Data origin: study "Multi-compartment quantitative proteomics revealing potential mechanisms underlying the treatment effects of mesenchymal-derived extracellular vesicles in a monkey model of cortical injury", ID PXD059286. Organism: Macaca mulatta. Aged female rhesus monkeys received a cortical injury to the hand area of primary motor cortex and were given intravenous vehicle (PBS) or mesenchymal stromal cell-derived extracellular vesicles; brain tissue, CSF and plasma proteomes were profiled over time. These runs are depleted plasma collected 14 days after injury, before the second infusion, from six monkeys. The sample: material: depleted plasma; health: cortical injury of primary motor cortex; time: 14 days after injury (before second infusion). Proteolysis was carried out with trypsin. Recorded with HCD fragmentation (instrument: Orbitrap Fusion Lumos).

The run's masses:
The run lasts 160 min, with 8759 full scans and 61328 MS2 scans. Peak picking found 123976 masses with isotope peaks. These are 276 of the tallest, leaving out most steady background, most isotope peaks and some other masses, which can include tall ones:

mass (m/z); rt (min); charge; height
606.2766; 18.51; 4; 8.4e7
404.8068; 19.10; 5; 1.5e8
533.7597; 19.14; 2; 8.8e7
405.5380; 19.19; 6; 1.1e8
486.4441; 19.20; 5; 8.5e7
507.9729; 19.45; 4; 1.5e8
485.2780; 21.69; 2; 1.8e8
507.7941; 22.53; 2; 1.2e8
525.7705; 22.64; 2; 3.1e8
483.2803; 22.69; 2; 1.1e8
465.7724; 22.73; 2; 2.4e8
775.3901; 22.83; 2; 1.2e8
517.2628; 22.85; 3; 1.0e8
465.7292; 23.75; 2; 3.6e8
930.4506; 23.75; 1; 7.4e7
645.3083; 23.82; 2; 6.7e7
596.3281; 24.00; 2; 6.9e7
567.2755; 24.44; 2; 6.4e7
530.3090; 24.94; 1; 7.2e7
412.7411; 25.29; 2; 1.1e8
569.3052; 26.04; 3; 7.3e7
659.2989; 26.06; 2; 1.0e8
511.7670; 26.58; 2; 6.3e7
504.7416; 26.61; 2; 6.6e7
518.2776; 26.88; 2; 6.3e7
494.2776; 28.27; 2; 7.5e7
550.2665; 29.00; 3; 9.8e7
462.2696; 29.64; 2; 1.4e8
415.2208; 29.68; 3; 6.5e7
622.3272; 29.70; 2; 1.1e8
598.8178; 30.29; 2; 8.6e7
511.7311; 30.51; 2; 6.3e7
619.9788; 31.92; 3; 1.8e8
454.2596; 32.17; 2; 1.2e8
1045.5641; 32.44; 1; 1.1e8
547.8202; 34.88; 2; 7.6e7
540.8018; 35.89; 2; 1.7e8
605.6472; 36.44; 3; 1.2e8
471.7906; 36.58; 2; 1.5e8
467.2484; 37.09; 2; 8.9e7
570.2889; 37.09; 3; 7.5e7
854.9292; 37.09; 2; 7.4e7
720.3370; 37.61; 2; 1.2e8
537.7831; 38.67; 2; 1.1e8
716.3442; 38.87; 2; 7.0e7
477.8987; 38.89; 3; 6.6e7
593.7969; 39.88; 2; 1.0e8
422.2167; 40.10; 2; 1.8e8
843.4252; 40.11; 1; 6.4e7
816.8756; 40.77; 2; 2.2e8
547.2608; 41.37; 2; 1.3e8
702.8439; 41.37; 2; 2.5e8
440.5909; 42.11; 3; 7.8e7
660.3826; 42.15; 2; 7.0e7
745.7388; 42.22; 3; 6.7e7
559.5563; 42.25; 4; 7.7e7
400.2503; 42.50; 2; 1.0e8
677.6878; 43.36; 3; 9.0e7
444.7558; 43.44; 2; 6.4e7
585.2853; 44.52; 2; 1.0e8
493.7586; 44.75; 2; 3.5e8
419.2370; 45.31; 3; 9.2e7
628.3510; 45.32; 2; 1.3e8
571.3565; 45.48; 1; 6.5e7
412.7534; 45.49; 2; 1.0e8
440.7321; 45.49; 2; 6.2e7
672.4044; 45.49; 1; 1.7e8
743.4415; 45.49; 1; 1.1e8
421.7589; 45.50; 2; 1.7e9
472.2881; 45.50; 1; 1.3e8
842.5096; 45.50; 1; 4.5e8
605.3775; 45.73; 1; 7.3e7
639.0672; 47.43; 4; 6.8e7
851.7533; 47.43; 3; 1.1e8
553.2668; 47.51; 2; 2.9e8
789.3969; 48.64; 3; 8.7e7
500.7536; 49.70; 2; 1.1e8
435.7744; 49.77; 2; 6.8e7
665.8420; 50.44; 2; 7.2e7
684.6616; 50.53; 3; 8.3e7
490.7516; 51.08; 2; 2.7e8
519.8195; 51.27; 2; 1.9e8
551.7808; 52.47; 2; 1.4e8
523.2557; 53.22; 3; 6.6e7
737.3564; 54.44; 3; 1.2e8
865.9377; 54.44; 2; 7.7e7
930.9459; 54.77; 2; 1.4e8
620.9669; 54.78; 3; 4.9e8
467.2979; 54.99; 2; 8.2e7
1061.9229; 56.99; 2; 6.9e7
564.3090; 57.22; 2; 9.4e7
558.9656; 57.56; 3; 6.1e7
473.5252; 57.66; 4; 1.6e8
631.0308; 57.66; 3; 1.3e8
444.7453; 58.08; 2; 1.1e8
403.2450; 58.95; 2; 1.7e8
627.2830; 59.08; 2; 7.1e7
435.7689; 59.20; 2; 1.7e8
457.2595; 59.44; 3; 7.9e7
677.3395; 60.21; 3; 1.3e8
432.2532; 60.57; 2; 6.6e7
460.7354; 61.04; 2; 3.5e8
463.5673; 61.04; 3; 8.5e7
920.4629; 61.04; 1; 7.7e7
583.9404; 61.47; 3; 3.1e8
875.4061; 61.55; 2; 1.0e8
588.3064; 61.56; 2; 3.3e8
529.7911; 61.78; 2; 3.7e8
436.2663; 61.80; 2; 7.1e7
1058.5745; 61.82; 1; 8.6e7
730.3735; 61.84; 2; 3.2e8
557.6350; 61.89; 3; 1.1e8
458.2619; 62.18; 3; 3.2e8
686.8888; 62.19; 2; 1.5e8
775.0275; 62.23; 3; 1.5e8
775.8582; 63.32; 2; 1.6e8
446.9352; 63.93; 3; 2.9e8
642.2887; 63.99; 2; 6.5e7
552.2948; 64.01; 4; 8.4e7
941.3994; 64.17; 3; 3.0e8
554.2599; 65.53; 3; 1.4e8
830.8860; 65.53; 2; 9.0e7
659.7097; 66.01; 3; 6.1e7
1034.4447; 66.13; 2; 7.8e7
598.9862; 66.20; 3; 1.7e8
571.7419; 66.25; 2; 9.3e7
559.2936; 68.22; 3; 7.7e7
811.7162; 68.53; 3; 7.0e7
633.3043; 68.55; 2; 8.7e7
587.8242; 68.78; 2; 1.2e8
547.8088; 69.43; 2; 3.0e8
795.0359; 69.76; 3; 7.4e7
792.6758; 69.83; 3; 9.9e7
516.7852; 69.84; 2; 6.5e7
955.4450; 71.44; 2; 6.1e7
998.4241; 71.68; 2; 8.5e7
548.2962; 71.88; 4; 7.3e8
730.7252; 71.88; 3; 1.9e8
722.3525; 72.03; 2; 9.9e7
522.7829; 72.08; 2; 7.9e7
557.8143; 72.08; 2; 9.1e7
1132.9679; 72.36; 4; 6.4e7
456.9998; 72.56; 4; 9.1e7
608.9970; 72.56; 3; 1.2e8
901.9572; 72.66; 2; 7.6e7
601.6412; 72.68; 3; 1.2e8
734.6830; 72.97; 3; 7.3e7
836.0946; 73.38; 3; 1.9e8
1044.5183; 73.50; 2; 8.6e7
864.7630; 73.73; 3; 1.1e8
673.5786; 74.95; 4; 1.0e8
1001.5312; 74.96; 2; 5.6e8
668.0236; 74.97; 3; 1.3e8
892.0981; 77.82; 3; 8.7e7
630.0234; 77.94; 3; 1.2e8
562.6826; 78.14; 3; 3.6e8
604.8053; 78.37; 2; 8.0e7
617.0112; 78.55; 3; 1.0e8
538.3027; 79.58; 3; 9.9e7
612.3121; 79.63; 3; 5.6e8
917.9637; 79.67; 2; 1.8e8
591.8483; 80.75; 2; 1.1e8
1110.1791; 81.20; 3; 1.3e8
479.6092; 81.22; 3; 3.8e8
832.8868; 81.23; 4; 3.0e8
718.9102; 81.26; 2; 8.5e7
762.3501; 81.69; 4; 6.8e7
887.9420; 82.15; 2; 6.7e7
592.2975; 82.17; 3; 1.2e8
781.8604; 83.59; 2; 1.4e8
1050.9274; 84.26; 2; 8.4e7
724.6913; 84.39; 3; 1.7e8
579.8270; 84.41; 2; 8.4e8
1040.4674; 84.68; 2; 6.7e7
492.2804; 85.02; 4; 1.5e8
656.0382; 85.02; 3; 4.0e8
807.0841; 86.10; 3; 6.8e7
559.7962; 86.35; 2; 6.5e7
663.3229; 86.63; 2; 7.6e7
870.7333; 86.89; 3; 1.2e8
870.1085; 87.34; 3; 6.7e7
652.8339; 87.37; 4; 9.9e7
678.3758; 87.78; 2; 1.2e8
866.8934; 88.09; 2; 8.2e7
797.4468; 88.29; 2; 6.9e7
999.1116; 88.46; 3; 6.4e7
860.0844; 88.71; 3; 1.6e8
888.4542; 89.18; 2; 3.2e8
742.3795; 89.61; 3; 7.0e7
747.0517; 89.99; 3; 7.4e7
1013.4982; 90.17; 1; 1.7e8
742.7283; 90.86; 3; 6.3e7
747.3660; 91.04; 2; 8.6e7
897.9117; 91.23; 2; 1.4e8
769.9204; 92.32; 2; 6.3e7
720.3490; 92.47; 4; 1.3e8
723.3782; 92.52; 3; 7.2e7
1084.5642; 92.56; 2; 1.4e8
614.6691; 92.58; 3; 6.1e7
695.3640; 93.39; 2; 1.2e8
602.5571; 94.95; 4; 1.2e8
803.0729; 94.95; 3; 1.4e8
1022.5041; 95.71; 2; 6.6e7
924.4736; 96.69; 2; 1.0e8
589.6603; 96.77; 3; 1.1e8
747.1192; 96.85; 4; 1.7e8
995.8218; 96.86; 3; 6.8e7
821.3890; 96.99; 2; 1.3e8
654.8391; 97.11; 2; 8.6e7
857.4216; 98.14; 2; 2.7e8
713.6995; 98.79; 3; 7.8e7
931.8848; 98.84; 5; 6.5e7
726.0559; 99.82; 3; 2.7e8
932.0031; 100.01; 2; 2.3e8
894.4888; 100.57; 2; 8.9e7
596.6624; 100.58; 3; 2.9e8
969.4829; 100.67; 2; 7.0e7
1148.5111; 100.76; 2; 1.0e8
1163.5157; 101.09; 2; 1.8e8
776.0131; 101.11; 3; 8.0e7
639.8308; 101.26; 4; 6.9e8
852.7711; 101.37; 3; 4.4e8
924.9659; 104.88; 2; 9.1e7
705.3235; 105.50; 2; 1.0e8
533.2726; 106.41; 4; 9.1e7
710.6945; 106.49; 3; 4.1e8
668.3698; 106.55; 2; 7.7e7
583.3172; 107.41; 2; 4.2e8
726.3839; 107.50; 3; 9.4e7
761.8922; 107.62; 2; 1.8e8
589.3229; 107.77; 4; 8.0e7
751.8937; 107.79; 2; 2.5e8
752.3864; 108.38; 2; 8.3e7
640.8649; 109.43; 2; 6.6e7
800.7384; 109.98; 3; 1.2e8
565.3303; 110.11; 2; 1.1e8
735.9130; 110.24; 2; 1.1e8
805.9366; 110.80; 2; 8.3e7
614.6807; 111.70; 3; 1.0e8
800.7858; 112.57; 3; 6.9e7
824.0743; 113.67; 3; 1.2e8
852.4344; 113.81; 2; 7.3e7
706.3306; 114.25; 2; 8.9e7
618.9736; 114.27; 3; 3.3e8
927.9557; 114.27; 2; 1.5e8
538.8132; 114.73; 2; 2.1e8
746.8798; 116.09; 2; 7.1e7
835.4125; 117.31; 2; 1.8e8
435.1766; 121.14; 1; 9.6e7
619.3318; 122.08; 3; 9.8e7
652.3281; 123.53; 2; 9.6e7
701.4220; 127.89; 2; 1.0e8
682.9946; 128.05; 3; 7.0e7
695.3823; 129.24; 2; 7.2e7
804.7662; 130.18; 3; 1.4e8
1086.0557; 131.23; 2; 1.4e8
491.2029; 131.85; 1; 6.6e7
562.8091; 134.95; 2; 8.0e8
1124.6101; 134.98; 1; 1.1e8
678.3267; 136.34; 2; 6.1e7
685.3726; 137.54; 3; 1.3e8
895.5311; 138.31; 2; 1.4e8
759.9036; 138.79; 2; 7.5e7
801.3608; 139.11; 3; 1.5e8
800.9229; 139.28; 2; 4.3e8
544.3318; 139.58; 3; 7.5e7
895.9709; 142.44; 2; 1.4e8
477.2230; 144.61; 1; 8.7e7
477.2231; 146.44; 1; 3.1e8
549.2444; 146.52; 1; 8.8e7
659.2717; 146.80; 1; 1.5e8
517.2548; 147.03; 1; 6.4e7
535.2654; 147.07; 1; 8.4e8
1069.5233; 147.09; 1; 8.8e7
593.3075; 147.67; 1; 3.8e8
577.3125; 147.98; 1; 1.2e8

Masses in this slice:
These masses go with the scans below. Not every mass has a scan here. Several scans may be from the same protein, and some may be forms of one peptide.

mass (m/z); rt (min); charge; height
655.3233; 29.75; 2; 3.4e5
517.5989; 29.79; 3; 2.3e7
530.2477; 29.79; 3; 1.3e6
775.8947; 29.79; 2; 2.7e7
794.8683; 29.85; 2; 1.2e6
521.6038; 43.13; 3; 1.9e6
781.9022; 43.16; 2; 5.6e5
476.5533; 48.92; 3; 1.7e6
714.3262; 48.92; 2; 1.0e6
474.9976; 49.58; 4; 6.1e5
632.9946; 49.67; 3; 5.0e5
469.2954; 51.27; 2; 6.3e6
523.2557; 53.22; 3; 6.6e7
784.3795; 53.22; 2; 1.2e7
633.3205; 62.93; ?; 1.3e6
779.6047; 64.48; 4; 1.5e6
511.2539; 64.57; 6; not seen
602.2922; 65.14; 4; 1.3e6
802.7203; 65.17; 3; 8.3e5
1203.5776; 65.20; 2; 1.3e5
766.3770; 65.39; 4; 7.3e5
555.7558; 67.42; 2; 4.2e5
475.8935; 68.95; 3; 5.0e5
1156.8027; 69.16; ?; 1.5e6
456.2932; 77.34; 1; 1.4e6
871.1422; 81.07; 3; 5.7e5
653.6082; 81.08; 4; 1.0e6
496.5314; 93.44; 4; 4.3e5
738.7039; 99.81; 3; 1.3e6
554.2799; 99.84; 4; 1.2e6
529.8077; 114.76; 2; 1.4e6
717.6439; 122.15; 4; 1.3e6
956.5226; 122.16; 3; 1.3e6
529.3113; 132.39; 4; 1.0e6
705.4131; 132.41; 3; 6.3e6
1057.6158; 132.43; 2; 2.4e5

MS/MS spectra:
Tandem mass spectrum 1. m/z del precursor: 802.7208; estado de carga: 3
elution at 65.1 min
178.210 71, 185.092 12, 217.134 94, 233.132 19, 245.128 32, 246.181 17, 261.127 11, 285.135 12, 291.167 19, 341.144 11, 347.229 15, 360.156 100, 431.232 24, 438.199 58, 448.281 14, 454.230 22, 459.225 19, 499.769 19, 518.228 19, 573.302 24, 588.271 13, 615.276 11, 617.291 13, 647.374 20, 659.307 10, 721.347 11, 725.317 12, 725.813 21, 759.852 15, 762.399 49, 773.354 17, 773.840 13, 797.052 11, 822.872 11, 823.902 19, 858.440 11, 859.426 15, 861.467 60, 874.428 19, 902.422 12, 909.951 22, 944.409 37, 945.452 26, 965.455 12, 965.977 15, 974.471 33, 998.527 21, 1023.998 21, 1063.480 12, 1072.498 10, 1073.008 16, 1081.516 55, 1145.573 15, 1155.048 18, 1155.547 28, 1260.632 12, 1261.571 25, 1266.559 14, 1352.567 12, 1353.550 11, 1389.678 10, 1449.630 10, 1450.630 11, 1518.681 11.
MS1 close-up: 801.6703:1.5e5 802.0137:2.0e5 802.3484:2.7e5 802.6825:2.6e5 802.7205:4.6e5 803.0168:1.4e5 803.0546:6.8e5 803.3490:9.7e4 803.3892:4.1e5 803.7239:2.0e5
Interpretation: PFDVEATKEEDFHVDQATTVK
Estimated confidence: 99%
Ions assigned: {"217.134": "a2", "245.128": "b2", "246.181": "y2", "285.135": "internal-FH", "347.229": "y3", "360.156": "b3", "431.232": "y8 2+", "448.281": "y4", "459.225": "b4", "499.769": "y9 2+", "573.302": "y10 2+", "588.271": "b5", "647.374": "y6", "659.307": "b6", "721.347": "y19 3+", "759.852": "y13 2+", "762.399": "y7", "773.354": "b13 2+", "797.052": "prec-NH3 3+", "822.872": "b14 2+", "823.902": "y14 2+", "861.467": "y8", "874.428": "y15 2+", "909.951": "y16 2+", "944.409": "b16 2+", "965.455": "y17-H2O 2+", "974.471": "y17 2+", "998.527": "y9", "1023.998": "y18 2+", "1072.498": "b19-NH3 2+", "1073.008": "y19-NH3 2+", "1081.516": "y19 2+", "1145.573": "y10", "1155.048": "y20 2+", "1155.547": "y20 2+ M+1", "1260.632": "y11", "1261.571": "b11", "1389.678": "y12", "1518.681": "y13"}

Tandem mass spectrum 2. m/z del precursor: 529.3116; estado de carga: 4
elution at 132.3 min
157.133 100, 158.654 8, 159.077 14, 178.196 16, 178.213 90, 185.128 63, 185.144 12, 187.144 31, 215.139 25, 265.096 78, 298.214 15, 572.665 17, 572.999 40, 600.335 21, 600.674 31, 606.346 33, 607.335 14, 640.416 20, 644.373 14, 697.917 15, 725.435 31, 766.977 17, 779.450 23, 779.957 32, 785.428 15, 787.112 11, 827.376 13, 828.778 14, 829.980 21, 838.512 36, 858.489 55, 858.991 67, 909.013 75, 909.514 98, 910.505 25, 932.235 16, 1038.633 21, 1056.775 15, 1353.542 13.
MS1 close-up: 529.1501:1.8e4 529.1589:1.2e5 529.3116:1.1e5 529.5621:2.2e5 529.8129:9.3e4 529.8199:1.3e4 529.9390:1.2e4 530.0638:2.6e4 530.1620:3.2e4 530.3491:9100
Interpretation: LAITGTYDLKTVLGHLGITK
Estimated confidence: 99%
Ions assigned: {"157.133": "a2", "159.077": "internal-TG", "185.128": "b2", "187.144": "internal-IT-CO", "215.139": "internal-IT", "298.214": "b3", "572.665": "y16 3+", "606.346": "y17 3+", "640.416": "y12 2+", "697.917": "y13 2+", "725.435": "y7", "779.450": "y14 2+", "779.957": "y14 2+ M+1", "829.980": "y15 2+", "838.512": "y8", "858.489": "y16 2+", "858.991": "y16 2+ M+1", "909.013": "y17 2+", "909.514": "y17 2+ M+1", "1038.633": "y10"}

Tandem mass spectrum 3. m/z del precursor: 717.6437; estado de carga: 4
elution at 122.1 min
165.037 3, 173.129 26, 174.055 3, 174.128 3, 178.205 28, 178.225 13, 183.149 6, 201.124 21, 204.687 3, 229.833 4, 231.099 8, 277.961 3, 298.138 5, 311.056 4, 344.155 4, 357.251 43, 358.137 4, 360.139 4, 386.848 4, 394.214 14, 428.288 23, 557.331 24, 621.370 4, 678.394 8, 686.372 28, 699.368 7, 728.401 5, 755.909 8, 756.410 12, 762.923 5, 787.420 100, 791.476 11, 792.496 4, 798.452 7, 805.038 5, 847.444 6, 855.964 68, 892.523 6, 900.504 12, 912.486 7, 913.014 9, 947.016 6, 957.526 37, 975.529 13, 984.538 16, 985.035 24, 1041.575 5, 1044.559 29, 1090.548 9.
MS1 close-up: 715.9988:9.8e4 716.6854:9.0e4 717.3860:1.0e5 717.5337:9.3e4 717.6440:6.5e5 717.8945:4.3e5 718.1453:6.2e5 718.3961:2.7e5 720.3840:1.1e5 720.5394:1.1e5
Interpretation: TVLGHLGITKVFSNGADLSGITEEAPLK
Estimated confidence: 99%
Ions assigned: {"173.129": "a2", "201.124": "b2", "231.099": "internal-TE", "298.138": "internal-EAP", "357.251": "y3", "358.137": "internal-NGAD", "360.139": "internal-TEE", "394.214": "y7 2+", "428.288": "y4", "557.331": "y5", "621.370": "b6", "678.394": "b7", "686.372": "y6", "787.420": "y7", "791.476": "b8", "798.452": "b16 2+", "847.444": "b17-NH3 2+", "855.964": "b17 2+", "892.523": "b9", "900.504": "y8", "947.016": "b19-H2O 2+", "957.526": "y9", "975.529": "b20-H2O 2+", "984.538": "b20 2+", "985.035": "b20 2+ M+1", "1044.559": "y10"}

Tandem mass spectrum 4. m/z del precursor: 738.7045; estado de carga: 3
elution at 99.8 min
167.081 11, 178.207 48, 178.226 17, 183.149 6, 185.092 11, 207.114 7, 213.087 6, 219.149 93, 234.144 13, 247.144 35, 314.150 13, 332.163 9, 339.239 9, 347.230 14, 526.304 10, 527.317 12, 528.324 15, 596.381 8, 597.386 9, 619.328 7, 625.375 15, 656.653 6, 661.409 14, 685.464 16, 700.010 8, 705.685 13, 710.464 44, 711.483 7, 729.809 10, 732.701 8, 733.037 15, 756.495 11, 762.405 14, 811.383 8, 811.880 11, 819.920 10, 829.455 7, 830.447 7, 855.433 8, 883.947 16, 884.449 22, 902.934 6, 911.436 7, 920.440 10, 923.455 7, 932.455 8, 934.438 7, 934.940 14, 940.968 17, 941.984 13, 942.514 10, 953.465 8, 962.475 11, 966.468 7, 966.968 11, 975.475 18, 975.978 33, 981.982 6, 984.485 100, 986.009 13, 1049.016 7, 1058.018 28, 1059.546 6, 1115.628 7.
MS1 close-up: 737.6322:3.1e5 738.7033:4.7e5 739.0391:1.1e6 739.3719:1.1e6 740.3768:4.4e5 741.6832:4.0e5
Interpretation: VFSNGADLSGITEEAPLKLSK plus a calcium ion in place of two protons (+37.947 Da), site not determined
Estimated confidence: 90%
Ions assigned: {"219.149": "a2", "234.144": "y2", "247.144": "b2", "339.239": "internal-PLK", "347.230": "y3", "685.464": "y6", "705.685": "y20 3+", "732.701": "prec-H2O 3+", "733.037": "prec-NH3 3+", "756.495": "y7", "762.405": "y14 2+", "819.920": "y15 2+", "855.433": "y16 2+", "883.947": "y17 2+", "884.449": "y17 2+ M+1", "932.455": "y18-NH3 2+", "934.438": "b18 2+", "934.940": "b18 2+ M+1", "940.968": "y18 2+", "975.475": "y19-H2O 2+", "975.978": "y19-NH3 2+", "981.982": "b19-H2O 2+", "984.485": "y19 2+", "1049.016": "y20-H2O 2+", "1058.018": "y20 2+"}

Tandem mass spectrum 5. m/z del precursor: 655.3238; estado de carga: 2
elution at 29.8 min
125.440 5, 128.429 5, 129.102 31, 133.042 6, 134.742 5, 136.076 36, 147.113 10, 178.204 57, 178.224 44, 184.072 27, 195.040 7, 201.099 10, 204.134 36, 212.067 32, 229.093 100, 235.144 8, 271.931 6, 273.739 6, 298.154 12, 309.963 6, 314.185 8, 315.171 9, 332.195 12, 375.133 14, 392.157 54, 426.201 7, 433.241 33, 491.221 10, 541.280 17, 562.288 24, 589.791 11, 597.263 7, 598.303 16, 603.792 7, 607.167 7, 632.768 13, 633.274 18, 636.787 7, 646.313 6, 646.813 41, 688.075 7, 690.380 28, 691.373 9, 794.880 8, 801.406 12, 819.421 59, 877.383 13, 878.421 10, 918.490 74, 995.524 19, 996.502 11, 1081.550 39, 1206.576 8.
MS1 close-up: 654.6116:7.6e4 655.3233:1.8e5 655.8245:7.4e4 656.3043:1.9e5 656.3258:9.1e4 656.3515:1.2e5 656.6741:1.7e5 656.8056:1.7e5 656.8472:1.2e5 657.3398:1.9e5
Interpretation: NNYVEKETQGK
Estimated confidence: 99%
Ions assigned: {"129.102": "y1-H2O", "136.076": "imm. Y", "147.113": "y1", "201.099": "a2", "204.134": "y2", "212.067": "b2-NH3", "229.093": "b2", "314.185": "y3-H2O", "332.195": "y3", "375.133": "b3-NH3", "392.157": "b3", "433.241": "y4", "491.221": "b4", "541.280": "y9 2+", "562.288": "y5", "589.791": "y10-NH3 2+", "598.303": "y10 2+", "646.313": "prec-H2O 2+", "646.813": "prec-NH3 2+", "690.380": "y6", "801.406": "y7-H2O", "819.421": "y7", "918.490": "y8", "1081.550": "y9"}

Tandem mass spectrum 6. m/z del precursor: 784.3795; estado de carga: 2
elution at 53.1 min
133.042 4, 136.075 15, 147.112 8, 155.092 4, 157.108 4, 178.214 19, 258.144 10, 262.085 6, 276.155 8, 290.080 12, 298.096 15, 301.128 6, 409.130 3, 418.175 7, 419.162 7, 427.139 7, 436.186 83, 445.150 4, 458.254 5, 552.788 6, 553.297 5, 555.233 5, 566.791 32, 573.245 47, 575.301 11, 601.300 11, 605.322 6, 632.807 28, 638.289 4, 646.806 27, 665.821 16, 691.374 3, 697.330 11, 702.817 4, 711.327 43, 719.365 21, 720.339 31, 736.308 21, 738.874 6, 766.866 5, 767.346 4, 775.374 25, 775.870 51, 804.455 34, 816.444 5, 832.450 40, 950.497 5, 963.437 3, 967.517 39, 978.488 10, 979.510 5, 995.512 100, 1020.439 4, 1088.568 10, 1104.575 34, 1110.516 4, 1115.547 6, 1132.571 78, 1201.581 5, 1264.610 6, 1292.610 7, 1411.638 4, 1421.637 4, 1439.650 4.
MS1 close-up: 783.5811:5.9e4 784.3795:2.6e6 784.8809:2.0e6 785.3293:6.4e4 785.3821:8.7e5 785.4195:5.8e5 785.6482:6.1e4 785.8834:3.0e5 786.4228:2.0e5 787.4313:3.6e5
Interpretation: RLGMFNIYHC[+57.0215]EK
Estimated confidence: 99%
Ions assigned: {"133.042": "imm. C(cam)", "136.075": "imm. Y", "147.112": "y1", "258.144": "y2-H2O", "262.085": "internal-C[+57.0215]E-CO", "276.155": "y2", "290.080": "internal-C[+57.0215]E", "298.096": "internal-HC[+57.0215]", "301.128": "internal-YH", "409.130": "internal-HC[+57.0215]E-H2O", "418.175": "y3-H2O", "419.162": "y3-NH3", "427.139": "internal-HC[+57.0215]E", "436.186": "y3", "458.254": "b4", "555.233": "y4-H2O", "566.791": "b9 2+", "573.245": "y4", "605.322": "b5", "638.289": "b10-NH3 2+", "646.806": "b10 2+", "691.374": "a6", "697.330": "y11-H2O 2+", "702.817": "b11-NH3 2+", "711.327": "b11 2+", "719.365": "b6", "736.308": "y5", "775.374": "prec-H2O 2+", "775.870": "prec-NH3 2+", "804.455": "a7", "832.450": "b7", "963.437": "y7", "967.517": "a8", "978.488": "b8-NH3", "995.512": "b8", "1104.575": "a9", "1115.547": "b9-NH3", "1132.571": "b9", "1264.610": "a10", "1292.610": "b10", "1411.638": "y11", "1421.637": "b11"}

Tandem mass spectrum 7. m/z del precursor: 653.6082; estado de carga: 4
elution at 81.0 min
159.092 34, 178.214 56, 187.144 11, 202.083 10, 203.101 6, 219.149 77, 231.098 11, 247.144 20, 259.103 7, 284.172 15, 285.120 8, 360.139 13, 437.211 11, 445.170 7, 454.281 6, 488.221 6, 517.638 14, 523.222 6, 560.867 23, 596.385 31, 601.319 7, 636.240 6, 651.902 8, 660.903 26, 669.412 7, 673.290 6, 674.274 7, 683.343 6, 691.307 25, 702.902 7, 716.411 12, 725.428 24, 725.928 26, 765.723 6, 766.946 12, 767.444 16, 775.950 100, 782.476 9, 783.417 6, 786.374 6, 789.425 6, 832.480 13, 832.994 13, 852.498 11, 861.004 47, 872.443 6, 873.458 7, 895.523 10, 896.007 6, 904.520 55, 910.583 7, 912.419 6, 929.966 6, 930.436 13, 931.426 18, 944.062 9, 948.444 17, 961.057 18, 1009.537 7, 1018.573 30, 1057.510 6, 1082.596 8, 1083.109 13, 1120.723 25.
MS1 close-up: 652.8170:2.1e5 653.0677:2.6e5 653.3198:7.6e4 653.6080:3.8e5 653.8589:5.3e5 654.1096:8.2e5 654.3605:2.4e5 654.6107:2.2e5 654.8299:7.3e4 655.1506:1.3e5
Against scan 4, the neutral mass is about 397.31 Da heavier. Shared peaks include scan 4's b2. Moved by the same mass, divided by the ion's charge: that scan's y14 2+ to 961.057 (y18 2+ here), y15 2+ to 1018.573 (y19 2+ here), y17 2+ to 1082.596 (y21 2+ here).
Interpretation: VFSNGADLSGITEEAPLKLSKAVHK
Estimated confidence: 99%
Ions assigned: {"202.083": "internal-SN", "203.101": "internal-TE-CO", "219.149": "a2", "231.098": "internal-TE", "247.144": "b2", "259.103": "internal-SNG", "284.172": "y2", "360.139": "internal-TEE", "454.281": "y4", "488.221": "b5-NH3", "517.638": "y14 3+", "560.867": "y10 2+", "596.385": "y11 2+", "651.902": "y12-H2O 2+", "660.903": "y12 2+", "669.412": "y6", "673.290": "b7-H2O", "674.274": "b7-NH3", "691.307": "b7", "716.411": "y13-H2O 2+", "725.428": "y13 2+", "725.928": "y13 2+ M+1", "766.946": "y14-H2O 2+", "767.444": "y14-NH3 2+", "775.950": "y14 2+", "786.374": "b8-H2O", "832.480": "y15 2+", "852.498": "y16-NH3 2+", "861.004": "y16 2+", "895.523": "y17-H2O 2+", "896.007": "y17-NH3 2+", "904.520": "y17 2+", "910.583": "y8", "930.436": "b10-H2O", "931.426": "b10-NH3", "948.444": "b10", "961.057": "y18 2+", "1018.573": "y19 2+", "1082.596": "y21 2+", "1120.723": "y10"}

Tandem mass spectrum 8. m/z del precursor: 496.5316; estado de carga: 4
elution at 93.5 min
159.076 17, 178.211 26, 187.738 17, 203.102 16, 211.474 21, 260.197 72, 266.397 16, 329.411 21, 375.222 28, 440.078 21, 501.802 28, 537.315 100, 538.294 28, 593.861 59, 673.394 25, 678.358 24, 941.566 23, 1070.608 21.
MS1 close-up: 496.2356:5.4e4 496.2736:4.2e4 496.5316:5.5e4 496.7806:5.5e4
Interpretation: SANLHLPRLAITGTYDLK
Estimated confidence: 90%
Ions assigned: {"159.076": "b2", "260.197": "y2", "375.222": "y3", "501.802": "b9 2+", "537.315": "b10 2+", "538.294": "y4", "593.861": "b11 2+", "678.358": "y6-H2O"}

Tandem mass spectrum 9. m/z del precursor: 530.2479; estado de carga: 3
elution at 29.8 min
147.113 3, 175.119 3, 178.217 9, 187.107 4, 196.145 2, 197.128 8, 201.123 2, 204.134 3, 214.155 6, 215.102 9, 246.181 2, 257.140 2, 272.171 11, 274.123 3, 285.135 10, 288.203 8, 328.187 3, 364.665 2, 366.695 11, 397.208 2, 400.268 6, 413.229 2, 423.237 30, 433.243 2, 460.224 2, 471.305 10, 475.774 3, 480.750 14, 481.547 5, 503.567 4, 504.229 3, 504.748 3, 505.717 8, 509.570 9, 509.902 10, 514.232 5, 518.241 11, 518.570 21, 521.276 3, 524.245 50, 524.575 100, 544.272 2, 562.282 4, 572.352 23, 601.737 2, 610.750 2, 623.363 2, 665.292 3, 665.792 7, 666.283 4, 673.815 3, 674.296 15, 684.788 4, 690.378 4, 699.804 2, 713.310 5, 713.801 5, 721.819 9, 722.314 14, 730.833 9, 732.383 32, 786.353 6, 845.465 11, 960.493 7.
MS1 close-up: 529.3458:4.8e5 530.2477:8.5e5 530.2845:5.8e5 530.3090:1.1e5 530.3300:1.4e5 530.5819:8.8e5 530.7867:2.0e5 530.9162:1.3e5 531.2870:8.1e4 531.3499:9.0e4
Compared with scan 5, this peptide measures about 279.09 Da heavier. The peaks in common include that scan's y1, y2, y4, y5 and y6.
Interpretation: QINNYVEKETQGK, carrying a calcium ion in place of two protons (+37.947 Da) at an undetermined site
Estimated confidence: 90%
Ions assigned: {"147.113": "y1", "187.107": "y2-NH3", "204.134": "y2", "214.155": "a2", "433.243": "y4", "505.717": "b8-NH3 2+", "514.232": "b8 2+", "524.245": "prec-H2O 3+", "524.575": "prec-NH3 3+", "544.272": "y5-H2O", "562.282": "y5", "665.292": "y11-H2O 2+", "665.792": "y11-NH3 2+", "674.296": "y11 2+", "684.788": "b11-NH3 2+", "690.378": "y6", "713.310": "b12-NH3 2+", "721.819": "b12 2+", "722.314": "b12 2+ M+1", "730.833": "y12 2+"}

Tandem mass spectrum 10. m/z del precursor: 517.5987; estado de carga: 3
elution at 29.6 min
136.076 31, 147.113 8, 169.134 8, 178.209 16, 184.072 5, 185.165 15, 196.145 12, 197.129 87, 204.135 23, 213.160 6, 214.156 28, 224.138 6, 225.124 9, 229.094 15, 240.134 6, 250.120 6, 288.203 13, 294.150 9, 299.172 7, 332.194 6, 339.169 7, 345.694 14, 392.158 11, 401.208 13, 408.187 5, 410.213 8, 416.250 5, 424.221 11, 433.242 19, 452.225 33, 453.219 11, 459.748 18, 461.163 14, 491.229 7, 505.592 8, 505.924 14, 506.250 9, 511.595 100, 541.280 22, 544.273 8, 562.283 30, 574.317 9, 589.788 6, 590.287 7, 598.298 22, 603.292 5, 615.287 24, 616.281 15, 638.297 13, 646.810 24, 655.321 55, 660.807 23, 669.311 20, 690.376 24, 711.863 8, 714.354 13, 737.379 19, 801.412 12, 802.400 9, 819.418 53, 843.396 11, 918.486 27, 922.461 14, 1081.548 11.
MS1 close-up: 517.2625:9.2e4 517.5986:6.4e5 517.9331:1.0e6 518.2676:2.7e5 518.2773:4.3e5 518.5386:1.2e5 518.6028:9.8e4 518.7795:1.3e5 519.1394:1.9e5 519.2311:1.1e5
Against scan 9, this peptide measures about 37.95 Da lighter. The peaks in common include scan 9's y1, y2, y4, y5 and y6. Moved by the same mass, divided by the ion's charge: that scan's y11 2+ to 655.321, y12 2+ to 711.863.
Interpretation: QINNYVEKETQGK
Estimated confidence: 99%
Ions assigned: {"136.076": "imm. Y", "147.113": "y1", "204.135": "y2", "214.156": "a2", "224.138": "b2-H2O", "225.124": "b2-NH3", "229.094": "internal-NN", "332.194": "y3", "339.169": "b3-NH3", "345.694": "y6 2+", "392.158": "internal-NNY", "401.208": "y7-H2O 2+", "410.213": "y7 2+", "433.242": "y4", "452.225": "b4-H2O", "459.748": "y8 2+", "511.595": "prec-H2O 3+", "541.280": "y9 2+", "544.273": "y5-H2O", "562.283": "y5", "589.788": "y10-NH3 2+", "590.287": "y10-NH3 2+ M+1", "598.298": "y10 2+", "615.287": "b5-H2O", "616.281": "b5-NH3", "646.810": "y11-NH3 2+", "655.321": "y11 2+", "690.376": "y6", "711.863": "y12 2+", "714.354": "b6-H2O", "801.412": "y7-H2O", "802.400": "y7-NH3", "819.418": "y7", "843.396": "b7-H2O", "918.486": "y8", "1081.548": "y9"}
Probable second peptide in the scan: LGQYASPTAK [z=2] - b3 299.172, y4 416.250, y6 574.317, y7 737.379, y9 922.461

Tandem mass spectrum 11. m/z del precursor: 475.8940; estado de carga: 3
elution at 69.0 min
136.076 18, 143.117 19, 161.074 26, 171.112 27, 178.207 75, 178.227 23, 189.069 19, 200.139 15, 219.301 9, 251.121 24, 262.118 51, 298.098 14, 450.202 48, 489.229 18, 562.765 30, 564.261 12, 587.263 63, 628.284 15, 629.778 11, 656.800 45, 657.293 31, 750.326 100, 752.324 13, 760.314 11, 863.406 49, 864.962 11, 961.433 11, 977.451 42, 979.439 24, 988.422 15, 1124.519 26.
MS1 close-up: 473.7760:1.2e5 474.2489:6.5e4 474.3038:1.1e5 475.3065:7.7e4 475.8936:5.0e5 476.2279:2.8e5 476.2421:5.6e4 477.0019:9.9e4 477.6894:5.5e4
Interpretation: LGMFNIYHC[+57.0215]E[+14.0157]K
Estimated confidence: 70%
Close rivals: LGMFNIYHC[+57.0215]EK[+14.0157], probability 20%
The fragments leave the site open.
Ions assigned (best match): {"136.076": "imm. Y", "143.117": "a2", "161.074": "internal-GM-CO", "171.112": "b2", "189.069": "internal-GM", "262.118": "internal-FN", "298.098": "internal-HC[+57.0215]", "450.202": "y3", "489.229": "y7 2+", "562.765": "y8 2+", "587.263": "y4", "628.284": "y9 2+", "656.800": "y10 2+", "750.326": "y5", "863.406": "y6", "977.451": "y7", "1124.519": "y8"}

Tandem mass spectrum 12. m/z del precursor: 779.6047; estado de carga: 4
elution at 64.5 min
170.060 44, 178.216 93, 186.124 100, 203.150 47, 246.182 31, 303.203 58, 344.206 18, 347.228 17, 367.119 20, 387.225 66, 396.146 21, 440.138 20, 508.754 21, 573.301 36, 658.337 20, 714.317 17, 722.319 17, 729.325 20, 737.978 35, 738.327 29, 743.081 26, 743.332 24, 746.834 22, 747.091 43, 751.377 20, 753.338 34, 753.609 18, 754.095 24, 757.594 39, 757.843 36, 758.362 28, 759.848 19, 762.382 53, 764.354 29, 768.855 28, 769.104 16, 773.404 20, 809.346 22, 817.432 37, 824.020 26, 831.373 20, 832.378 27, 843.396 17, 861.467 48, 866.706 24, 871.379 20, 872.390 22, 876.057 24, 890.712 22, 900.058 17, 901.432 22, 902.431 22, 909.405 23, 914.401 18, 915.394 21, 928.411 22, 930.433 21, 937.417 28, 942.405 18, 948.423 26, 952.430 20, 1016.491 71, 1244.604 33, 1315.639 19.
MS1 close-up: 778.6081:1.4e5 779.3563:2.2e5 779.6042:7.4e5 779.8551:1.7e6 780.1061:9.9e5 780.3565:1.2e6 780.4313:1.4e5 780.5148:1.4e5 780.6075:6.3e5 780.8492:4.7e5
Interpretation: GKWERPFDVEATKEEDFHVDQATTVK + an iron(III) ion in place of three protons (+52.911 Da) (site open)
Estimated confidence: 40%
Close rivals: something unlisted, probability 60%
Ions assigned: {"186.124": "b2", "246.182": "y2", "344.206": "a3", "347.228": "y3", "508.754": "b8 2+", "573.301": "y10 2+", "861.467": "y8", "872.390": "y22 3+", "915.394": "y23 3+", "1016.491": "b8", "1244.604": "b10", "1315.639": "b11"}

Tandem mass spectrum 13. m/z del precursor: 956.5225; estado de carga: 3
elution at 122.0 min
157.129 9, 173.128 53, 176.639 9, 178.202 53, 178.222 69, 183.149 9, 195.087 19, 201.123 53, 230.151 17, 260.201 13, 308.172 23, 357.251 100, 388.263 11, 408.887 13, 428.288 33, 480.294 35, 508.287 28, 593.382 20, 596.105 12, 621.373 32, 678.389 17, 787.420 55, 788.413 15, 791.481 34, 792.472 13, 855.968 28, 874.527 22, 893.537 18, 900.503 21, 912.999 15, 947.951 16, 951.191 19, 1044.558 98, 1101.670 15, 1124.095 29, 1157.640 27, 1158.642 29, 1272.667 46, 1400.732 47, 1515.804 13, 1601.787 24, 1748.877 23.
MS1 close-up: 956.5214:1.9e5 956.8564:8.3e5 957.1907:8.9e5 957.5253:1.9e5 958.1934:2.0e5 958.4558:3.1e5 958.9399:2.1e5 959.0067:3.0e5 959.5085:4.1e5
The same neutral mass as scan 3, at another charge and at about the same time. The peaks in common include that scan's b7, b8, b17 2+, y3, y4, y7, y8 and y10.
Interpretation: TVLGHLGITKVFSNGADLSGITEEAPLK
Estimated confidence: 99%
Ions assigned: {"173.128": "a2", "195.087": "internal-GH", "201.123": "b2", "230.151": "internal-TK", "260.201": "y2", "308.172": "internal-LGH", "357.251": "y3", "428.288": "y4", "480.294": "a5", "508.287": "b5", "621.373": "b6", "678.389": "b7", "787.420": "y7", "791.481": "b8", "855.968": "b17 2+", "874.527": "b9-H2O", "900.503": "y8", "1044.558": "y10", "1101.670": "b11-H2O", "1124.095": "y22 2+", "1157.640": "y11", "1158.642": "y11 M+1", "1272.667": "y12", "1400.732": "y14", "1601.787": "y16", "1748.877": "y17"}

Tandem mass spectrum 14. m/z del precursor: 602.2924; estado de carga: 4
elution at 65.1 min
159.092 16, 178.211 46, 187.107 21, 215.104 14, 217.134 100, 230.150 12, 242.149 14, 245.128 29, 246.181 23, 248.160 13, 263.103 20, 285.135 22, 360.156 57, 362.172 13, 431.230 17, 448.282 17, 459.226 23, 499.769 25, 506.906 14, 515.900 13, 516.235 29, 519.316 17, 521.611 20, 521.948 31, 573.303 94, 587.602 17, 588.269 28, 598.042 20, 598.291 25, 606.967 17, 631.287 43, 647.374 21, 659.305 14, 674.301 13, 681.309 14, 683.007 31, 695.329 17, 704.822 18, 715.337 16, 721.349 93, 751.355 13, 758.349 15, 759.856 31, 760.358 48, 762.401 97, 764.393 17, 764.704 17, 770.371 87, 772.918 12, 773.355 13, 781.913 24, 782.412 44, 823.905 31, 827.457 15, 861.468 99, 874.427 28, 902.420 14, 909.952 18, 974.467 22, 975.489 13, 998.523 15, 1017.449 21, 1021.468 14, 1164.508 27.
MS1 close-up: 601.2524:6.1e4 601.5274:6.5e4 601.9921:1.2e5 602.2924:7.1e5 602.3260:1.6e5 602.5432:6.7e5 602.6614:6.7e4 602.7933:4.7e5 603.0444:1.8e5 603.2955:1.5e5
The same neutral mass as scan 1, in a different charge state and at about the same time. The peaks in common include that scan's y9 2+, y10 2+, y13 2+, y14 2+, y15 2+, y16 2+, y17 2+ and y19 3+.
Interpretation: PFDVEATKEEDFHVDQATTVK
Estimated confidence: 99%
Ions assigned: {"187.107": "internal-DV-CO", "215.104": "internal-DV", "217.134": "a2", "230.150": "internal-TK", "245.128": "b2", "246.181": "y2", "263.103": "internal-FD", "285.135": "internal-FH", "360.156": "b3", "362.172": "internal-FDV", "431.230": "a4", "448.282": "y4", "459.226": "b4", "499.769": "y9 2+", "506.906": "y13 3+", "515.900": "b13 3+", "519.316": "y5", "573.303": "y10 2+", "588.269": "b5", "598.042": "prec-NH3 4+", "598.291": "prec-NH3 4+ M+1", "606.967": "y16 3+", "631.287": "b11 2+", "647.374": "y6", "659.305": "b6", "683.007": "y18 3+", "695.329": "y12 2+", "704.822": "b12 2+", "721.349": "y19 3+", "751.355": "y13-NH3 2+", "759.856": "y13 2+", "760.358": "b7", "762.401": "y7", "770.371": "y20 3+", "773.355": "b13 2+", "823.905": "y14 2+", "861.468": "y8", "874.427": "y15 2+", "909.952": "y16 2+", "974.467": "y17 2+", "998.523": "y9", "1021.468": "b18-H2O 2+"}

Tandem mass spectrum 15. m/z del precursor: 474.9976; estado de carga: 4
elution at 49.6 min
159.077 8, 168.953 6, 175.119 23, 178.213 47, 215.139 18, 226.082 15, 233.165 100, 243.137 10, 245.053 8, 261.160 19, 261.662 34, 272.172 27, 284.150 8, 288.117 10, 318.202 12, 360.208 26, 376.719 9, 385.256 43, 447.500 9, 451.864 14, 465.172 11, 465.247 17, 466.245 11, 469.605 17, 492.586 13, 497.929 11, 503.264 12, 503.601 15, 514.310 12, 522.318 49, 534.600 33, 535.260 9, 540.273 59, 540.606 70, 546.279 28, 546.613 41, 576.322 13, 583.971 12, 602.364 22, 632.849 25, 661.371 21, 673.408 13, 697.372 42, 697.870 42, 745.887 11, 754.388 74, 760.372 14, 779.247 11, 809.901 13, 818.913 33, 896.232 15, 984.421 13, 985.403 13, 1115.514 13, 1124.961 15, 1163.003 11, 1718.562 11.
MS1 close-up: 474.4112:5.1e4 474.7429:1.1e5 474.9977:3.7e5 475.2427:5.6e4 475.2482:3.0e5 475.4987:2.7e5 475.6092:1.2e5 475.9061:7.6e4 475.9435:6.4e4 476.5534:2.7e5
Interpretation: FLENENSRSANLHLPR
Estimated confidence: 99%
Ions assigned: {"159.077": "internal-SA", "175.119": "y1", "233.165": "a2", "261.160": "b2", "261.662": "y4 2+", "272.172": "y2", "318.202": "y5 2+", "385.256": "y3", "465.247": "y12 3+", "503.264": "y13 3+", "503.601": "y13 3+ M+1", "522.318": "y4", "546.279": "y14 3+", "546.613": "y14 3+ M+1", "583.971": "y15 3+", "632.849": "y11 2+", "697.372": "y12 2+", "697.870": "y12 2+ M+1", "754.388": "y13 2+", "809.901": "y14-H2O 2+", "818.913": "y14 2+"}

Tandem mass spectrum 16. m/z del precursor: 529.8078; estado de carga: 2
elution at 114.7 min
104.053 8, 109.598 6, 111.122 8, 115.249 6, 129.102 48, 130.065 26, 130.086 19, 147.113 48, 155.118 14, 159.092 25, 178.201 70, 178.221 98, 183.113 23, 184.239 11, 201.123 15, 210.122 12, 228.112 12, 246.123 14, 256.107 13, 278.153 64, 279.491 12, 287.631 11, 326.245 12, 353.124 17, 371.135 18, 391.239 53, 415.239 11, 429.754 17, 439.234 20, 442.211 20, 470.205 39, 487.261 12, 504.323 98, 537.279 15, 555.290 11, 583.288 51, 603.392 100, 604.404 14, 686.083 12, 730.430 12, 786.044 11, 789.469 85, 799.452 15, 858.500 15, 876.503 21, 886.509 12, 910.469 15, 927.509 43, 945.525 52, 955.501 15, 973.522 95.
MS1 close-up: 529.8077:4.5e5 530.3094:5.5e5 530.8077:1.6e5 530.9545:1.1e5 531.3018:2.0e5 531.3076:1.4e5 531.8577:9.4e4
Interpretation: LSS[-18.0106]WVLLMK
Estimated confidence: 65%
Close rivals: LS[-18.0106]SWVLLMK, probability 25%
The fragments leave the site open.
Ions assigned (best match): {"104.053": "imm. M", "129.102": "y1-H2O", "130.086": "y1-NH3", "147.113": "y1", "159.092": "imm. W", "183.113": "b2-H2O", "201.123": "b2", "228.112": "internal-S[-18.0106]W-CO", "256.107": "internal-S[-18.0106]W", "278.153": "y2", "326.245": "internal-VLL", "391.239": "y3", "429.754": "y7 2+", "442.211": "internal-SS[-18.0106]WV", "504.323": "y4", "537.279": "b5-H2O", "555.290": "b5", "603.392": "y5", "789.469": "y6", "858.500": "y7", "927.509": "y8-H2O", "945.525": "y8"}

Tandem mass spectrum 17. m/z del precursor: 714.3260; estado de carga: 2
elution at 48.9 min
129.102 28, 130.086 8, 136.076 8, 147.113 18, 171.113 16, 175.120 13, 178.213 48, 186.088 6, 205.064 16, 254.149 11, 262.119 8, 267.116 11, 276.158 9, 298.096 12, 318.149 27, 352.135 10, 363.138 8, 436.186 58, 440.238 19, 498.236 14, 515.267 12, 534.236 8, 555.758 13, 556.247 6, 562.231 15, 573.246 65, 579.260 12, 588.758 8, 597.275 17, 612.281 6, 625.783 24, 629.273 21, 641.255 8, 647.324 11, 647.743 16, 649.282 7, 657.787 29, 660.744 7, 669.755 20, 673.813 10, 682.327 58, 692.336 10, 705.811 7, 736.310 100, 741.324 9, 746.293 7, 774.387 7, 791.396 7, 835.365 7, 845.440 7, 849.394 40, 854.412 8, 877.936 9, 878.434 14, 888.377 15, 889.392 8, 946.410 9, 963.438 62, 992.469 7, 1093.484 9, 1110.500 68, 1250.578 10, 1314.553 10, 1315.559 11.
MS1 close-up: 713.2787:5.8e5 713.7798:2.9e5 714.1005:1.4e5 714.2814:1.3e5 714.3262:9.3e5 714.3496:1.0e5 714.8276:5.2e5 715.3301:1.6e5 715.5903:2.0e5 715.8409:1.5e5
Compared with scan 6, this peptide measures about 140.11 Da lighter. Shared peaks include scan 6's y1, y2, y3, y4, y5 and y7. Shifted by that mass: that scan's b4 to 318.149 (b3 here), b6 to 579.260 (b5 here), b7 to 692.336 (b6 here), b9 to 992.469 (b8 here).
Interpretation: LGM[+15.9949]FNIYHC[+57.0215]EK
Estimated confidence: 99%
Ions assigned: {"129.102": "y1-H2O", "130.086": "y1-NH3", "136.076": "imm. Y", "147.113": "y1", "171.113": "b2", "205.064": "internal-GM[+15.9949]", "254.149": "b3-CH4SO", "262.119": "internal-FN", "276.158": "y2", "298.096": "internal-HC[+57.0215]", "318.149": "b3", "352.135": "internal-GM[+15.9949]F", "436.186": "y3", "555.758": "y8 2+", "562.231": "b5-NH3", "573.246": "y4", "579.260": "b5", "597.275": "y9-CH4SO 2+", "625.783": "y10-CH4SO 2+", "629.273": "y9 2+", "657.787": "y10 2+", "682.327": "prec-CH4SO 2+", "692.336": "b6", "705.811": "prec-NH3 2+", "736.310": "y5", "849.394": "y6", "946.410": "y7-NH3", "963.438": "y7", "992.469": "b8", "1093.484": "y8-NH3", "1110.500": "y8", "1314.553": "y10", "1315.559": "y10 M+1"}

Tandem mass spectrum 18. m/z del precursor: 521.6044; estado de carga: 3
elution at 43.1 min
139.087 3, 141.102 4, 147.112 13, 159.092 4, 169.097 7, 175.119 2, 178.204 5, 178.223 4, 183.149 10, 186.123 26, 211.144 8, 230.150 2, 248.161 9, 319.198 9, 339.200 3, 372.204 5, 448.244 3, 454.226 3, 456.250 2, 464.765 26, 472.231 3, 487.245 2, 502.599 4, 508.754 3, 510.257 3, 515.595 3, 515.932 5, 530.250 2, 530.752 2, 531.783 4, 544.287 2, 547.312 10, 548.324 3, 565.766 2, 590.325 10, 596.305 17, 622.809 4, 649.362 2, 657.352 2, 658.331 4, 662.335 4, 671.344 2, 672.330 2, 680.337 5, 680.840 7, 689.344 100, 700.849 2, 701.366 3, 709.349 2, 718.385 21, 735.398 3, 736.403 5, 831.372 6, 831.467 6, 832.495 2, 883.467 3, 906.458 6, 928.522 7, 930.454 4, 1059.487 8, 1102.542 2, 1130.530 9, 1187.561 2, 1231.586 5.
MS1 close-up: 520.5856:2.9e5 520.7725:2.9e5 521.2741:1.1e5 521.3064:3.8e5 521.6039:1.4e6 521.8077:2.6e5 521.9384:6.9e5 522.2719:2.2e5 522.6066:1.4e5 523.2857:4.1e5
Interpretation: GKWERPFDVEATK
Estimated confidence: 99%
Ions assigned: {"147.112": "y1", "159.092": "imm. W", "169.097": "b2-NH3", "186.123": "b2", "230.150": "y2-H2O", "248.161": "y2", "319.198": "y3", "372.204": "b3", "448.244": "y4", "472.231": "internal-WER", "502.599": "y12 3+", "508.754": "b8 2+", "515.595": "prec-H2O 3+", "515.932": "prec-NH3 3+", "531.783": "y9 2+", "547.312": "y5", "596.305": "y10 2+", "622.809": "b10 2+", "657.352": "b5", "658.331": "b11 2+", "662.335": "y6", "680.337": "y11-H2O 2+", "680.840": "y11-NH3 2+", "689.344": "y11 2+", "883.467": "b7-H2O", "906.458": "y8"}

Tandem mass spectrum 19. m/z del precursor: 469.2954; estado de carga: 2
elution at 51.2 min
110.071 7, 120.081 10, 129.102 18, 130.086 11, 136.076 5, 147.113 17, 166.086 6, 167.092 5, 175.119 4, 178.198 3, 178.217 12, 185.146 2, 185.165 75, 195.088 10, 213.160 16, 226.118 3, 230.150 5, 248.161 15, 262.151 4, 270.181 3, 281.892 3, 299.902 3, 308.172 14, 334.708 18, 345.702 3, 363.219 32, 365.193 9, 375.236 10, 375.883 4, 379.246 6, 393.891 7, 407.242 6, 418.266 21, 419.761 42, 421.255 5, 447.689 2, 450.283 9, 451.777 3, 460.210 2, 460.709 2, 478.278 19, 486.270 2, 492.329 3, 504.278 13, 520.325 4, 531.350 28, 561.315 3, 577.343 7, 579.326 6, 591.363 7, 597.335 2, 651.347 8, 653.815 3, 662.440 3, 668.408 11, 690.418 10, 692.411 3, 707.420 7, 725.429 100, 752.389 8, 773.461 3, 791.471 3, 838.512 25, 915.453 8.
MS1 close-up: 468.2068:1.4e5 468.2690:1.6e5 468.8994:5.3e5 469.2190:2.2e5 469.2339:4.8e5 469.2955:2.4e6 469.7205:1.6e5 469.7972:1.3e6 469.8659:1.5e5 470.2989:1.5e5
Interpretation: VLGHLGITK
Estimated confidence: 99%
Ions assigned: {"110.071": "imm. H", "129.102": "y1-H2O", "130.086": "y1-NH3", "147.113": "y1", "167.092": "internal-GH-CO", "185.165": "a2", "195.088": "internal-GH", "213.160": "b2", "230.150": "y2-H2O", "248.161": "y2", "270.181": "b3", "308.172": "internal-LGH", "334.708": "y6 2+", "363.219": "y7 2+", "365.193": "internal-GHLG", "379.246": "a4", "407.242": "b4", "418.266": "y4", "419.761": "y8 2+", "421.255": "internal-LGHL", "492.329": "a5", "520.325": "b5", "531.350": "y5", "577.343": "b6", "668.408": "y6", "707.420": "y7-H2O", "725.429": "y7", "773.461": "b8-H2O", "791.471": "b8", "838.512": "y8"}

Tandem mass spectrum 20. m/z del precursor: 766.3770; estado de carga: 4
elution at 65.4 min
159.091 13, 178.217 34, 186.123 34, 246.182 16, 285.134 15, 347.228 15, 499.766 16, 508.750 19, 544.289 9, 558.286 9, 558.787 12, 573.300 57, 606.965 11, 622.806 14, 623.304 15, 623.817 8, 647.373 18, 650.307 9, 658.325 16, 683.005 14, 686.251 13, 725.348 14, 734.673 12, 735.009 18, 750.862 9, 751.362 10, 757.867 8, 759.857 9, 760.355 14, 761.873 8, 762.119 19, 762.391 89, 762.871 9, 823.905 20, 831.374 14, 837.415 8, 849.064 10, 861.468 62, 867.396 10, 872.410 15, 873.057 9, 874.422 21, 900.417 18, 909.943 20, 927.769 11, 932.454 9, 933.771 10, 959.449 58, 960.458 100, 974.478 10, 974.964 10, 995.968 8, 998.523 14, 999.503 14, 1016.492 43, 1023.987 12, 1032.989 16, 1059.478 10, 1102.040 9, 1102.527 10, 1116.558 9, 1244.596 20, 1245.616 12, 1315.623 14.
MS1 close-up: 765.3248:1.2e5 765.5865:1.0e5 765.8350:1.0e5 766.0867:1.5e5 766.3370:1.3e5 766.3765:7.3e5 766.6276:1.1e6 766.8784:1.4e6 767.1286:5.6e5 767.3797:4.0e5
Compared with scan 1, the neutral mass is about 656.34 Da heavier. Shared peaks include scan 1's y9 2+, y10 2+, y13 2+, y14 2+, y15 2+, y16 2+, y17 2+ and y18 2+. Moved by the same mass: that scan's b3 to 1016.492 (b8 here), b5 to 1244.596 (b10 here), b6 to 1315.623 (b11 here).
Interpretation: GKWERPFDVEATKEEDFHVDQATTVK
Estimated confidence: 99%
Ions assigned: {"159.091": "imm. W", "186.123": "b2", "246.182": "y2", "285.134": "internal-FH", "347.228": "y3", "499.766": "y9 2+", "508.750": "b8 2+", "558.286": "b9 2+", "558.787": "b9 2+ M+1", "573.300": "y10 2+", "606.965": "y16 3+", "622.806": "b10 2+", "623.304": "b10 2+ M+1", "647.373": "y6", "658.325": "b11 2+", "683.005": "y18 3+", "734.673": "b18 3+", "735.009": "b18 3+ M+1", "750.862": "y13-H2O 2+", "751.362": "y13-H2O 2+ M+1", "759.857": "y13 2+", "760.355": "y13 2+ M+1", "761.873": "prec-H2O 4+", "762.119": "prec-NH3 4+", "762.391": "y7", "823.905": "y14 2+", "837.415": "b14 2+", "861.468": "y8", "872.410": "b22 3+", "874.422": "y15 2+", "909.943": "y16 2+", "959.449": "b16 2+", "974.478": "y17 2+", "998.523": "y9", "1016.492": "b8", "1023.987": "y18 2+", "1032.989": "b17 2+", "1244.596": "b10", "1315.623": "b11"}

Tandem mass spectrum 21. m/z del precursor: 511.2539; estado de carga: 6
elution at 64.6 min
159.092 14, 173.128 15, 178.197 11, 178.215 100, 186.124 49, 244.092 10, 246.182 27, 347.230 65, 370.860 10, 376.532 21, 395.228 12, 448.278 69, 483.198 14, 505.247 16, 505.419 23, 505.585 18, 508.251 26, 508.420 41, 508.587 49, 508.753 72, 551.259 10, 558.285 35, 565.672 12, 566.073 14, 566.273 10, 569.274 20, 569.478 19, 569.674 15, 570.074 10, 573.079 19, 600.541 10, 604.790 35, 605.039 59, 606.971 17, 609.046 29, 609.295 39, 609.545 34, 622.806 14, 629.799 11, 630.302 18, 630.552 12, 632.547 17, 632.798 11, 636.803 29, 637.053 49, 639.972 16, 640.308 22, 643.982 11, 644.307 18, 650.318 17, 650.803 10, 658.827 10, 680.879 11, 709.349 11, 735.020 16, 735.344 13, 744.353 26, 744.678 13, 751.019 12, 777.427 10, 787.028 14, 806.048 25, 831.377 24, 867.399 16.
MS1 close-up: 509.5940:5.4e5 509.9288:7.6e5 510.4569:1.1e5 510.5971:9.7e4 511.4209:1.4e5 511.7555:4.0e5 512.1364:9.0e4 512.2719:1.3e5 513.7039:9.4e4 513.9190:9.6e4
Same neutral mass as scan 20, in a different charge state. Recurring here: that scan's b2, b8 2+, b9 2+, b10 2+, y2, y3 and y16 3+.
Interpretation: GKWERPFDVEATKEEDFHVDQATTVK
Estimated confidence: 90%
Ions assigned: {"159.092": "imm. W", "186.124": "b2", "246.182": "y2", "347.230": "y3", "448.278": "y4", "508.251": "prec-H2O 6+", "508.420": "prec-NH3 6+", "508.587": "prec-NH3 6+ M+1", "508.753": "b8 2+", "558.285": "b9 2+", "606.971": "y16 3+", "622.806": "b10 2+", "639.972": "b16 3+", "640.308": "b16 3+ M+1", "806.048": "b20 3+"}

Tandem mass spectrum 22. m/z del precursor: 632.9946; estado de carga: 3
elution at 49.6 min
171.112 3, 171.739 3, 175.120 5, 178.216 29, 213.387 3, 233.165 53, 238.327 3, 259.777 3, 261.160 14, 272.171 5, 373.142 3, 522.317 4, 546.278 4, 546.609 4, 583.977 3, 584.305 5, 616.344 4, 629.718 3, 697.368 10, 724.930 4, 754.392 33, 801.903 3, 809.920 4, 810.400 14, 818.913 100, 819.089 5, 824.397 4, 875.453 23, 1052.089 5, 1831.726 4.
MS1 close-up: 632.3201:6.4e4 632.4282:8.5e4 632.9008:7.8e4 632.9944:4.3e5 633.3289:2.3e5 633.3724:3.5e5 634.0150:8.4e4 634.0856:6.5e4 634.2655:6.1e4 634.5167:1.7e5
The same neutral mass as scan 15, in a different charge state and at about the same time. The peaks in common include scan 15's y1, y2, y4, y12 2+, y13 2+, y14 2+, y14 3+ and y15 3+.
Interpretation: FLENENSRSANLHLPR
Estimated confidence: 90%
Ions assigned: {"175.120": "y1", "233.165": "a2", "261.160": "b2", "272.171": "y2", "522.317": "y4", "546.278": "y14 3+", "546.609": "y14 3+ M+1", "583.977": "y15 3+", "697.368": "y12 2+", "754.392": "y13 2+", "810.400": "y14-NH3 2+", "818.913": "y14 2+", "875.453": "y15 2+"}

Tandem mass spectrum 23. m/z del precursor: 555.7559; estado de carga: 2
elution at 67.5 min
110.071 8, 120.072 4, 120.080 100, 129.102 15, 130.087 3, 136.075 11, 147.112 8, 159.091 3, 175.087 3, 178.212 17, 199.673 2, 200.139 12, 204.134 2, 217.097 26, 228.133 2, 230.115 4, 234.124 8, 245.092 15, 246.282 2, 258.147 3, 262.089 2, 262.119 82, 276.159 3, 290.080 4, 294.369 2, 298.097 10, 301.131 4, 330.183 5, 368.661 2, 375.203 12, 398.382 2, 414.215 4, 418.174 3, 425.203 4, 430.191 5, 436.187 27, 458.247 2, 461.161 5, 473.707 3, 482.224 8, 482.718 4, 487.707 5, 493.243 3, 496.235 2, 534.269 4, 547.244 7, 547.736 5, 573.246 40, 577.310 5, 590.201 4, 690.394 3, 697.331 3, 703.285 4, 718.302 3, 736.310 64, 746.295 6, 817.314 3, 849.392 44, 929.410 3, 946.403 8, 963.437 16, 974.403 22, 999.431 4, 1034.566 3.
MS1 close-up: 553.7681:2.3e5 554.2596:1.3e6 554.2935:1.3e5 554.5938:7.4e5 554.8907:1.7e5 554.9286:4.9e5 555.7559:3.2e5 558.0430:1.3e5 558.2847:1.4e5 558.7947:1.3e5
Relative to scan 6, the neutral mass is about 457.25 Da lighter. Shared peaks include scan 6's y1, y2, y3, y4, y5 and y7. Moved by the same mass, divided by the ion's charge: scan 6's b6 to 262.119 (b2 here), b7 to 375.203 (b3 here), b10 2+ to 418.174 (b6 2+ here).
Interpretation: FNIYHC[+57.0215]EK
Estimated confidence: 99%
Ions assigned: {"110.071": "imm. H", "120.080": "imm. F", "129.102": "y1-H2O", "130.087": "y1-NH3", "136.075": "imm. Y", "147.112": "y1", "200.139": "internal-NI-CO", "228.133": "internal-NI", "234.124": "a2", "245.092": "b2-NH3", "258.147": "y2-H2O", "262.089": "internal-C[+57.0215]E-CO", "262.119": "b2", "276.159": "y2", "290.080": "internal-C[+57.0215]E", "298.097": "internal-HC[+57.0215]", "301.131": "internal-YH", "368.661": "y5 2+", "375.203": "b3", "414.215": "internal-IYH", "418.174": "b6 2+", "425.203": "y6 2+", "436.187": "y3", "461.161": "internal-YHC[+57.0215]", "473.707": "y7-NH3 2+", "482.224": "y7 2+", "547.244": "prec-NH3 2+", "573.246": "y4", "590.201": "internal-YHC[+57.0215]E", "718.302": "y5-H2O", "736.310": "y5", "849.392": "y6", "946.403": "b7-H2O", "963.437": "y7"}

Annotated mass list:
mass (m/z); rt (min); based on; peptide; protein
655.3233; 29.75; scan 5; NNYVEKETQGK; SERPINA1
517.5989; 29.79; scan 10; QINNYVEKETQGK; SERPINA1
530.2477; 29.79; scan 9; QINNYVEKETQGK with a calcium ion in place of two protons (+37.947 Da) (unlocalised); SERPINA1
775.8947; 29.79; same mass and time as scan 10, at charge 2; QINNYVEKETQGK; SERPINA1
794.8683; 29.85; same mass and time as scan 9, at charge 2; QINNYVEKETQGK, carrying a calcium ion in place of two protons (+37.947 Da) at an undetermined site; SERPINA1
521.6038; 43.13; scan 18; GKWERPFDVEATK; SERPINA1
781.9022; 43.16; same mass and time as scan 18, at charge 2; GKWERPFDVEATK; SERPINA1
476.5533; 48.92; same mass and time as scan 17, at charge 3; LGM[+15.9949]FNIYHC[+57.0215]EK; SERPINA1
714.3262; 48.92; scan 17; LGM[+15.9949]FNIYHC[+57.0215]EK; SERPINA1
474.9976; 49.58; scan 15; FLENENSRSANLHLPR; SERPINA1
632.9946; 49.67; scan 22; FLENENSRSANLHLPR; SERPINA1
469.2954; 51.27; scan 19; VLGHLGITK; SERPINA1
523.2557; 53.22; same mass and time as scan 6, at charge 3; RLGMFNIYHC[+57.0215]EK; SERPINA1
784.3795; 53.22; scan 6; RLGMFNIYHC[+57.0215]EK; SERPINA1
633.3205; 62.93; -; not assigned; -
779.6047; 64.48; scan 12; GKWERPFDVEATKEEDFHVDQATTVK with an iron(III) ion in place of three protons (+52.911 Da); the site is not settled (only a guess); SERPINA1, if the peptide is right
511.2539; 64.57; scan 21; GKWERPFDVEATKEEDFHVDQATTVK; SERPINA1
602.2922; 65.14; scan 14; PFDVEATKEEDFHVDQATTVK; SERPINA1
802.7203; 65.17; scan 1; PFDVEATKEEDFHVDQATTVK; SERPINA1
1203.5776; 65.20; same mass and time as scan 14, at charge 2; PFDVEATKEEDFHVDQATTVK; SERPINA1
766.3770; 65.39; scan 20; GKWERPFDVEATKEEDFHVDQATTVK; SERPINA1
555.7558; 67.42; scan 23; FNIYHC[+57.0215]EK; SERPINA1
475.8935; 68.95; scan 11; LGMFNIYHC[+57.0215]E[+14.0157]K (site uncertain); SERPINA1
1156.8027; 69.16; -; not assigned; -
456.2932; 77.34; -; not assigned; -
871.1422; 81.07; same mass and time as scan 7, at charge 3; VFSNGADLSGITEEAPLKLSKAVHK; SERPINA1
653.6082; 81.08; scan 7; VFSNGADLSGITEEAPLKLSKAVHK; SERPINA1
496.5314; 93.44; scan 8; SANLHLPRLAITGTYDLK; SERPINA1
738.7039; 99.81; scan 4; VFSNGADLSGITEEAPLKLSK + a calcium ion in place of two protons (+37.947 Da) (site open); SERPINA1
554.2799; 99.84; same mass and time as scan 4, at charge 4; VFSNGADLSGITEEAPLKLSK, carrying a calcium ion in place of two protons (+37.947 Da) at an undetermined site; SERPINA1
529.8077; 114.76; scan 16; LSS[-18.0106]WVLLMK (site uncertain); SERPINA1
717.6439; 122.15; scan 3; TVLGHLGITKVFSNGADLSGITEEAPLK; SERPINA1
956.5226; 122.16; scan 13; TVLGHLGITKVFSNGADLSGITEEAPLK; SERPINA1
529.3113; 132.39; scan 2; LAITGTYDLKTVLGHLGITK; SERPINA1
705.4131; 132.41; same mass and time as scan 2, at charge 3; LAITGTYDLKTVLGHLGITK; SERPINA1
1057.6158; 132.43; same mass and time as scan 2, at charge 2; LAITGTYDLKTVLGHLGITK; SERPINA1

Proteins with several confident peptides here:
- Scans 1, 2, 3, 4, 5, 6, 7, 8, 9, 10, 11, 13, 14, 15, 16, 17, 18, 19, 20, 21, 22 and 23: 16 peptides of Alpha-1-antitrypsin (SERPINA1, F6U0C8). These scans cover residues 220-232, 256-281, 287-307 and 339-399 of its 458 residues. Scan 12 may belong here too.